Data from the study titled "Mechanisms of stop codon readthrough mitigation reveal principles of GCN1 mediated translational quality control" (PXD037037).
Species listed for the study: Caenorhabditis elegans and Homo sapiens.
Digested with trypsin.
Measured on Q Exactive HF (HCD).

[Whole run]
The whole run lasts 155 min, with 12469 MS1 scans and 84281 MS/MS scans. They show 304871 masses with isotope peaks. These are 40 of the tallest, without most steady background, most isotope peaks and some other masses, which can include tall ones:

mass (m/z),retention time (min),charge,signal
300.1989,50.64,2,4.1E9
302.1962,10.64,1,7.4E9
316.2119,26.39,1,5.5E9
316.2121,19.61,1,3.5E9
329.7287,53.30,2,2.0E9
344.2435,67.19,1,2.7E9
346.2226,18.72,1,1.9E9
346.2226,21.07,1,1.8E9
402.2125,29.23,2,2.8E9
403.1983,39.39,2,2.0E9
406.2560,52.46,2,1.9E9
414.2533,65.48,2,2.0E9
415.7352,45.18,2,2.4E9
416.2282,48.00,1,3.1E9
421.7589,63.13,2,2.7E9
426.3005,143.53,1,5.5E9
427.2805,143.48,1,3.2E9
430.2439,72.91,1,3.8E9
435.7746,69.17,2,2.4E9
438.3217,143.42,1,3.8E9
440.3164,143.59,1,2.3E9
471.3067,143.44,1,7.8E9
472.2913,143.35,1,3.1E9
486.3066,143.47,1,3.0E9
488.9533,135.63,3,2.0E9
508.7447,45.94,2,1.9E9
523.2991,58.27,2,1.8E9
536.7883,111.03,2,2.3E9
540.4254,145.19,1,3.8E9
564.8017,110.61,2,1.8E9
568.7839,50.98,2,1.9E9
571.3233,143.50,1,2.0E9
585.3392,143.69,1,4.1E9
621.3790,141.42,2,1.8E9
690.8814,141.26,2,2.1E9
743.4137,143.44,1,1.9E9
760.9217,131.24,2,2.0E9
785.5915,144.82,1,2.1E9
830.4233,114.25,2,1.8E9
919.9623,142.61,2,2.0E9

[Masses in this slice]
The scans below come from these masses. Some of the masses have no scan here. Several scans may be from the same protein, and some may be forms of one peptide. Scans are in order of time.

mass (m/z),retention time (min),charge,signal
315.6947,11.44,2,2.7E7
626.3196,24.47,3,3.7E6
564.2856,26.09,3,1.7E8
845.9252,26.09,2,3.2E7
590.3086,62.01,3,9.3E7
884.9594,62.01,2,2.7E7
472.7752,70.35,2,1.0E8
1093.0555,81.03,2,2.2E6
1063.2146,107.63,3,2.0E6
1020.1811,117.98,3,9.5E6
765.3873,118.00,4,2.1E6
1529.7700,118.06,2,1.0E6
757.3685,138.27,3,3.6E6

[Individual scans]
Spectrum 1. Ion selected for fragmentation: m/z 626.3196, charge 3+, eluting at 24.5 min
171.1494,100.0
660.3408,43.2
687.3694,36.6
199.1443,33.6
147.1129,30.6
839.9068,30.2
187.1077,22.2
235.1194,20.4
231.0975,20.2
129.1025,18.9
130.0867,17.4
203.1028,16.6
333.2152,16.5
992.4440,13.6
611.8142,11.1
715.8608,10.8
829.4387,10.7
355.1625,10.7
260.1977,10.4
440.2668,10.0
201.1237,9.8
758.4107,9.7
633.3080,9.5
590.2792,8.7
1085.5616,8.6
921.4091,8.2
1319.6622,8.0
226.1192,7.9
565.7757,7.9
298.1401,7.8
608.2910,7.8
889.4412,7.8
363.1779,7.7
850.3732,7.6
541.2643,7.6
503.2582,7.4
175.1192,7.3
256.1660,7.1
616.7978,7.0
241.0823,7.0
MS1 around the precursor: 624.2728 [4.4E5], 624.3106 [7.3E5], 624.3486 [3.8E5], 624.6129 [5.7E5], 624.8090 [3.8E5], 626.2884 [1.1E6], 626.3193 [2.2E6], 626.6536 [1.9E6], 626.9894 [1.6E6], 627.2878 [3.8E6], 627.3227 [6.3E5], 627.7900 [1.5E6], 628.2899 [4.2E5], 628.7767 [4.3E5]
Ion assignments: 147.1129 = y1 +K; 333.2152 = y2 +K[Carboxymethyl]; 687.3694 = y5 +PQE; 758.4107 = y6 +A; 829.4387 = y7 +A; 1085.5616 = y9 +QQ; 611.8142 = y10(2+) +H; 1319.6622 = y11 +P; 660.3408 = y11(2+); 839.9068 = y14(2+) +TEE; 889.4412 = y15(2+) +V; 199.1443 = b2 +VV; 129.1025 = y1-18; 130.0867 = y1-17; 715.8608 = y12-18(2+); 171.1494 = a2; 201.1237 = VT internal; 203.1028 = TE-28 internal; 226.1192 = PQ internal; 231.0975 = TE internal; 235.1194 = PH internal; 355.1625 = PQE internal; 363.1779 = PHQ internal; 541.2643 = PQEK[Carboxymethyl] internal; 633.3080 = PHQQAA internal
Peptide candidates:
1) VVTEEPHQQAAPQEK[Carboxymethyl]K (confidence 75%)
Protein: Nucleolar protein 16 (CELE_F49E2.5, A0A4V0IJD5), if the peptide is right

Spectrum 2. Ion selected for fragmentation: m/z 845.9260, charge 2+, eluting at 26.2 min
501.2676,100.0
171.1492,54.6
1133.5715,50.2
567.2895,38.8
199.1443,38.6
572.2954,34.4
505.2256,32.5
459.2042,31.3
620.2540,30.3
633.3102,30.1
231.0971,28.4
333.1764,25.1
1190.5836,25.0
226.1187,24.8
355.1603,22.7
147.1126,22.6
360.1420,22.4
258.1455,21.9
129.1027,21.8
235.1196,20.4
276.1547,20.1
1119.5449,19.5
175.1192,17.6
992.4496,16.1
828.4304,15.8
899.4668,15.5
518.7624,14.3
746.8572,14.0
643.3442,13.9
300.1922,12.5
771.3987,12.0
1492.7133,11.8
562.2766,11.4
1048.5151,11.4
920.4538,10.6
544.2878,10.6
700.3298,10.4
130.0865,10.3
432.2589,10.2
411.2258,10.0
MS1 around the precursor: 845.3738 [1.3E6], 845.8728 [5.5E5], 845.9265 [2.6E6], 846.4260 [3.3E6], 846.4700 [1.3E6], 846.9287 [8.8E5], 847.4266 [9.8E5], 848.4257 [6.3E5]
Ion assignments: 147.1126 = y1 +K; 276.1547 = y2 +E; 501.2676 = y4 +PQ; 643.3442 = y6 +AA; 771.3987 = y7 +Q; 899.4668 = y8 +Q; 518.7624 = y9(2+) +H; 1133.5715 = y10 +P; 567.2895 = y10(2+); 1492.7133 = y13 +TEE; 746.8572 = y13(2+); 199.1443 = b2 +VV; 300.1922 = b3 +T; 920.4538 = b8; 1048.5151 = b9 +Q; 1119.5449 = b10 +A; 1190.5836 = b11 +A; 129.1027 = y1-18; 130.0865 = y1-17; 258.1455 = y2-18; 411.2258 = b4-18; 171.1492 = a2; 226.1187 = PQ internal; 231.0971 = TE internal; 235.1196 = PH internal; 355.1603 = PQE internal; 360.1420 = TEE internal; 562.2766 = PHQQA internal; 633.3102 = PHQQAA internal
Peptide candidates:
1) VVTEEPHQQAAPQEK (confidence 99%)
Protein: Nucleolar protein 16 (CELE_F49E2.5, A0A4V0IJD5)

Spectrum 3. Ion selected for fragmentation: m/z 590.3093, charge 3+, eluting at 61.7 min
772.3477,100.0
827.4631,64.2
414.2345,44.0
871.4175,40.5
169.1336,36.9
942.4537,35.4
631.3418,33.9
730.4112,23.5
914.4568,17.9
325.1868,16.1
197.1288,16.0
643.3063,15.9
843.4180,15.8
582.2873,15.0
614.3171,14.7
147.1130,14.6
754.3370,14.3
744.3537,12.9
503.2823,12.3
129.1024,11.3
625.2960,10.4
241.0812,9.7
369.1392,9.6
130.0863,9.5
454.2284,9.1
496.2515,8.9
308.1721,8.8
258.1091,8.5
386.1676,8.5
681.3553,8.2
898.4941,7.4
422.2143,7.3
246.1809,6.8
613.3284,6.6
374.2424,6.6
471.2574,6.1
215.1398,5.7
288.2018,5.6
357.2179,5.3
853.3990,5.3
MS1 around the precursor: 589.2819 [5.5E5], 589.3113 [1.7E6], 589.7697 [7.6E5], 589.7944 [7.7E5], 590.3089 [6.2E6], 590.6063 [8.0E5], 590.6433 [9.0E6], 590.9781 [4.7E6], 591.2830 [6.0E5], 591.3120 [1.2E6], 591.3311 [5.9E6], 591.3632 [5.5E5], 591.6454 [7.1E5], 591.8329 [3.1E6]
Ion assignments: 147.1130 = y1 +K; 246.1809 = y2 +V; 374.2424 = y3 +Q; 503.2823 = y4 +E; 631.3418 = y5 +Q; 730.4112 = y6 +V; 827.4631 = y7 +P; 414.2345 = y7(2+); 898.4941 = y8 +A; 643.3063 = b5; 772.3477 = b6 +E; 871.4175 = b7 +V; 942.4537 = b8 +A; 129.1024 = y1-18; 130.0863 = y1-17; 357.2179 = y3-17; 613.3284 = y5-18; 614.3171 = y5-17; 241.0812 = b2-18; 496.2515 = b4-18; 625.2960 = b5-18; 754.3370 = b6-18; 853.3990 = b7-18; 744.3537 = a6; 843.4180 = a7; 914.4568 = a8; 169.1336 = PV-28 internal; 197.1288 = PV internal; 258.1091 = QE internal; 325.1868 = PVQ internal; 386.1676 = QEQ internal; 454.2284 = PVQE internal; 582.2873 = PVQEQ internal; 681.3553 = PVQEQV internal
Peptide candidates:
1) EERVEEVAPVQEQVK (confidence 99%)
Protein: Nucleolar protein 16 (CELE_F49E2.5, A0A4V0IJD5)

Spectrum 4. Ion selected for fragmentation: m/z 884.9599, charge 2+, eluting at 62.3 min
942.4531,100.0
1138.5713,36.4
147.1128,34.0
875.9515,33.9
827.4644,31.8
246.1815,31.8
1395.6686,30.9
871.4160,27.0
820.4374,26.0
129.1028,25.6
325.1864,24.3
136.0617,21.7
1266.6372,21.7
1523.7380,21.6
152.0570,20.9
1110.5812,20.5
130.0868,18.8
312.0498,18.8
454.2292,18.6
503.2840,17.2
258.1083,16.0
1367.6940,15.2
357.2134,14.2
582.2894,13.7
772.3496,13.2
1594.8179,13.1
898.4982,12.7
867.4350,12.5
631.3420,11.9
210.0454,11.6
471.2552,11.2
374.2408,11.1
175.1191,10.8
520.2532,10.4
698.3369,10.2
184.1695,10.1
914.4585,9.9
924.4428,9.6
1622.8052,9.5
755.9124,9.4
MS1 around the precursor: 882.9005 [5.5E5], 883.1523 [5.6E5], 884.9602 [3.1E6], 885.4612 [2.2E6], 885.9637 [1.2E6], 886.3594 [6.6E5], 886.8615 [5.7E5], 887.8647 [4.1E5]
Same neutral mass as scan 3, in a different charge state. The peaks in common include that scan's b8, y1, y2, y3, y4, y5, y7 and y8.
Ion assignments: 147.1128 = y1 +K; 246.1815 = y2 +V; 374.2408 = y3 +Q; 503.2840 = y4 +E; 631.3420 = y5 +Q; 827.4644 = y7 +PV; 898.4982 = y8 +A; 755.9124 = y13(2+); 820.4374 = y14(2+) +E; 772.3496 = b6; 871.4160 = b7 +V; 942.4531 = b8 +A; 520.2532 = b9(2+) +P; 1138.5713 = b10 +V; 1266.6372 = b11 +Q; 1395.6686 = b12 +E; 698.3369 = b12(2+); 1523.7380 = b13 +Q; 1622.8052 = b14 +V; 129.1028 = y1-18; 130.0868 = y1-17; 357.2134 = y3-17; 924.4428 = b8-18; 914.4585 = a8; 1110.5812 = a10; 1594.8179 = a14; 875.9515 = precursor-18(2+); 258.1083 = QE internal; 325.1864 = PVQ internal; 454.2292 = PVQE internal; 582.2894 = PVQEQ internal
Peptide candidates:
1) EERVEEVAPVQEQVK (confidence 99%)
Protein: Nucleolar protein 16 (CELE_F49E2.5, A0A4V0IJD5)

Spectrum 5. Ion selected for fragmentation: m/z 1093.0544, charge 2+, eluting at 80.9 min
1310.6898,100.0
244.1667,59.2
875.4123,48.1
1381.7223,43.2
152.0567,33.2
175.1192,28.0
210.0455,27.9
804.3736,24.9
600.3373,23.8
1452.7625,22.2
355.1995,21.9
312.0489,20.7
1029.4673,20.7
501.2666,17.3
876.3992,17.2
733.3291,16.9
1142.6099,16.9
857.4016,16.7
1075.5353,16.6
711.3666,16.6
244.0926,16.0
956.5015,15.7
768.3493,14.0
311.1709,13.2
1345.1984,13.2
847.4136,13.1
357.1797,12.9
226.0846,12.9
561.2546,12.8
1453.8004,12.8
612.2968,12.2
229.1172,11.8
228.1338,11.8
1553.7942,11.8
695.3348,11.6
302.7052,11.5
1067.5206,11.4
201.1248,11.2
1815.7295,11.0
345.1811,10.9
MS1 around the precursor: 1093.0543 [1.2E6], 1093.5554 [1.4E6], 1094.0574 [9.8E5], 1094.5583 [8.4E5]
Ion assignments: 244.1667 = y2 +PK; 501.2666 = y4 +EQ; 600.3373 = y5 +V; 956.5015 = y8 +EQV; 1142.6099 = y10 +SV; 1310.6898 = y12 +PA; 1381.7223 = y13 +A; 1452.7625 = y14 +A; 1553.7942 = y15 +T; 345.1811 = b3 +KSE; 561.2546 = b5 +SE; 733.3291 = b7 +AT; 804.3736 = b8 +A; 875.4123 = b9 +A; 355.1995 = y3-17; 857.4016 = b9-18; 847.4136 = a9; 201.1248 = VE-28 internal; 228.1338 = QV internal; 229.1172 = VE internal; 311.1709 = AAPA internal; 357.1797 = VEQ internal; 612.2968 = PASVEQ internal
Peptide candidates:
1) KSESEATAAPASVEQVVEQPK (confidence 99%)
Protein: Nucleolar protein 16 (CELE_F49E2.5, A0A4V0IJD5)

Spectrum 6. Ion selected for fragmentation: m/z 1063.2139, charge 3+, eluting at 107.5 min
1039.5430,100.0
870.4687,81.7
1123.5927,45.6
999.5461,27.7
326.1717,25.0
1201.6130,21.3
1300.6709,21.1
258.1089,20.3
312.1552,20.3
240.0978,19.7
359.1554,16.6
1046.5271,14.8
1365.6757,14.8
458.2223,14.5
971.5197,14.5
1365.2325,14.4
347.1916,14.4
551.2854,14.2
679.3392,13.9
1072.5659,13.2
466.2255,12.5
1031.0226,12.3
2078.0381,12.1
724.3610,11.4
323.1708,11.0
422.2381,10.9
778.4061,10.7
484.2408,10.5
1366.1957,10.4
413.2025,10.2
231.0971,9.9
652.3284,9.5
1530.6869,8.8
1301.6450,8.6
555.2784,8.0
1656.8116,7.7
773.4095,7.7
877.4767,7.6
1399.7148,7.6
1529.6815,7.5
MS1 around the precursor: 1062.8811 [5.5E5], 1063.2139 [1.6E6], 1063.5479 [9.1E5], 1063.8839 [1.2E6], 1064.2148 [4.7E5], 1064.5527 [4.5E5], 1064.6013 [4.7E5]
Ion assignments: 773.4095 = y7; 870.4687 = y8 +P; 971.5197 = y9 +T; 1072.5659 = y10 +T; 1201.6130 = y11 +E; 1300.6709 = y12 +V; 1399.7148 = y13 +V; 1656.8116 = y15 +EQ; 2078.0381 = y19; 1039.5430 = y19(2+); 1123.5927 = y21(2+) +PA; 458.2223 = b4; 555.2784 = b5 +P; 1031.0226 = y19-17(2+); 312.1552 = b3-18; 231.0971 = TE internal; 240.0978 = EQ-18 internal; 258.1089 = EQ internal; 323.1708 = PPQ internal; 326.1717 = PVE internal; 359.1554 = TEQ internal; 413.2025 = PVES internal; 422.2381 = PPQV internal; 484.2408 = PVESA internal; 551.2854 = PPQVE internal; 679.3392 = PPQVEQ internal
Peptide candidates:
1) VTEQPVESAPAPPQVEQVVETTPPASENKK with an M+1 precursor (confidence 90%)
Protein: Nucleolar protein 16 (CELE_F49E2.5, A0A4V0IJD5)

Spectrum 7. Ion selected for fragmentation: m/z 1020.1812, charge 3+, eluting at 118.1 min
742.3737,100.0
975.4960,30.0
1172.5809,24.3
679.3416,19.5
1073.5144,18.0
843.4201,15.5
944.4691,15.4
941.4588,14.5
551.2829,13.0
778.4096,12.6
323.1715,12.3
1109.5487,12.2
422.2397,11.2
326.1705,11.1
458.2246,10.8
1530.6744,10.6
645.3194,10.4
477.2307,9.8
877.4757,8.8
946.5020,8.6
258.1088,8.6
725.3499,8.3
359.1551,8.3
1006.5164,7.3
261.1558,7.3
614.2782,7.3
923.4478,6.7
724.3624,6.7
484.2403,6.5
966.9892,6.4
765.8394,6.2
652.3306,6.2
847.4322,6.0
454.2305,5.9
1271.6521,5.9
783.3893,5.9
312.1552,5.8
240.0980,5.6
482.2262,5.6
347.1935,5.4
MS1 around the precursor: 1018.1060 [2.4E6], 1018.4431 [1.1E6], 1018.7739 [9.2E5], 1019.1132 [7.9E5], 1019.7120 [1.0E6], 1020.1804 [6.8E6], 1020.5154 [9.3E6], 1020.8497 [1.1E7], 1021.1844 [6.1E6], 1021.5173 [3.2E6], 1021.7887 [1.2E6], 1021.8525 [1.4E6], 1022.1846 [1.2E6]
Ion assignments: 261.1558 = y2 +NK; 477.2307 = y4 +SE; 645.3194 = y6 +PA; 742.3737 = y7 +P; 843.4201 = y8 +T; 944.4691 = y9 +T; 1073.5144 = y10 +E; 1172.5809 = y11 +V; 1271.6521 = y12 +V; 975.4960 = y18(2+); 458.2246 = b4; 783.3893 = b7 +PVE; 941.4588 = b9 +SA; 1109.5487 = b11 +PA; 724.3624 = y7-18; 725.3499 = y7-17; 966.9892 = y18-17(2+); 312.1552 = b3-18; 923.4478 = b9-18; 240.0980 = EQ-18 internal; 258.1088 = EQ internal; 323.1715 = PPQ internal; 326.1705 = PVE internal; 359.1551 = TEQ internal; 422.2397 = PPQV internal; 454.2305 = EQPV internal; 482.2262 = PPASE internal; 484.2403 = PVESA internal; 551.2829 = PPQVE internal; 679.3416 = PPQVEQ internal
Peptide candidates:
1) VTEQPVESAPAPPQVEQVVETTPPASENK (confidence 90%)
Protein: Nucleolar protein 16 (CELE_F49E2.5, A0A4V0IJD5)

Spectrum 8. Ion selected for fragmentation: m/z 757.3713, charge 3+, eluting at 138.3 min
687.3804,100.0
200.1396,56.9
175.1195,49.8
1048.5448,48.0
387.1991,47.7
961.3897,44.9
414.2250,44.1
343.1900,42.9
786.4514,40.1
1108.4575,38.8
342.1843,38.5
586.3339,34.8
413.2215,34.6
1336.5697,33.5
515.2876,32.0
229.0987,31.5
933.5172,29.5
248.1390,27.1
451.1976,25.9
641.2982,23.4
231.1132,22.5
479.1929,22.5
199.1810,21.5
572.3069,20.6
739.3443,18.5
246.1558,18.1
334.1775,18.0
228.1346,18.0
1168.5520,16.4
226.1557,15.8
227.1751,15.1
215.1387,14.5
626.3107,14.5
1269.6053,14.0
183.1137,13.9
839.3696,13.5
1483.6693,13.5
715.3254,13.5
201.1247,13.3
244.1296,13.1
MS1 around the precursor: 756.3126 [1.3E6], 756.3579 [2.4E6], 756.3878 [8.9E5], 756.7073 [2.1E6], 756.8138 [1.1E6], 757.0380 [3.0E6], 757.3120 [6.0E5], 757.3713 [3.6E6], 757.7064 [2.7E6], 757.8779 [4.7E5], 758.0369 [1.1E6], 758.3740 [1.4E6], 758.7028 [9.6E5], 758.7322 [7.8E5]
Ion assignments: 175.1195 = y1 +R; 387.1991 = y3 +PD; 515.2876 = y4 +K; 586.3339 = y5 +A; 687.3804 = y6 +T; 786.4514 = y7 +V; 933.5172 = y8 +F; 1048.5448 = y9 +D; 226.1557 = b2 +KP; 715.3254 = b7; 961.3897 = b9 +MD; 1108.4575 = b10 +F; 1336.5697 = b12 +LD; 1483.6693 = b13 +F; 572.3069 = y10-18(2+); 183.1137 = VT-18 internal; 200.1396 = AK internal; 201.1247 = VT internal
Peptide candidates:
1) KPTADDSMDFLDFVTAKPDR with an M+1 precursor (confidence 99%)
Protein: Nucleolar protein 16 (CELE_F49E2.5, A0A4V0IJD5)

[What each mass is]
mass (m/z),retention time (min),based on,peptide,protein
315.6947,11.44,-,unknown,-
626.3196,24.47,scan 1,VVTEEPHQQAAPQEK[Carboxymethyl]K (uncertain),"Nucleolar protein 16 (A0A4V0IJD5), if the peptide is right"
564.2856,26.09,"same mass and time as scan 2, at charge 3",VVTEEPHQQAAPQEK,Nucleolar protein 16 (A0A4V0IJD5)
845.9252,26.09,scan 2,VVTEEPHQQAAPQEK,Nucleolar protein 16 (A0A4V0IJD5)
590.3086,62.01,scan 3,EERVEEVAPVQEQVK,Nucleolar protein 16 (A0A4V0IJD5)
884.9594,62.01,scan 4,EERVEEVAPVQEQVK,Nucleolar protein 16 (A0A4V0IJD5)
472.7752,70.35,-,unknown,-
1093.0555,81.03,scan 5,KSESEATAAPASVEQVVEQPK,Nucleolar protein 16 (A0A4V0IJD5)
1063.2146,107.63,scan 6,VTEQPVESAPAPPQVEQVVETTPPASENKK with an M+1 precursor,Nucleolar protein 16 (A0A4V0IJD5)
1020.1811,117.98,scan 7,VTEQPVESAPAPPQVEQVVETTPPASENK,Nucleolar protein 16 (A0A4V0IJD5)
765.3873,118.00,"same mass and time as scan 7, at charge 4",VTEQPVESAPAPPQVEQVVETTPPASENK,Nucleolar protein 16 (A0A4V0IJD5)
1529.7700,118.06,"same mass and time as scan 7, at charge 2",VTEQPVESAPAPPQVEQVVETTPPASENK,Nucleolar protein 16 (A0A4V0IJD5)
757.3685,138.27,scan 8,KPTADDSMDFLDFVTAKPDR with an M+1 precursor,Nucleolar protein 16 (A0A4V0IJD5)

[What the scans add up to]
- Scans 2, 3, 4, 5, 6, 7 and 8: 6 peptides of Nucleolar protein 16 (CELE_F49E2.5, A0A4V0IJD5). These scans cover residues 222-257, 392-421, 448-467 and 535-549 of its 1285 residues. Scan 1 may belong here too.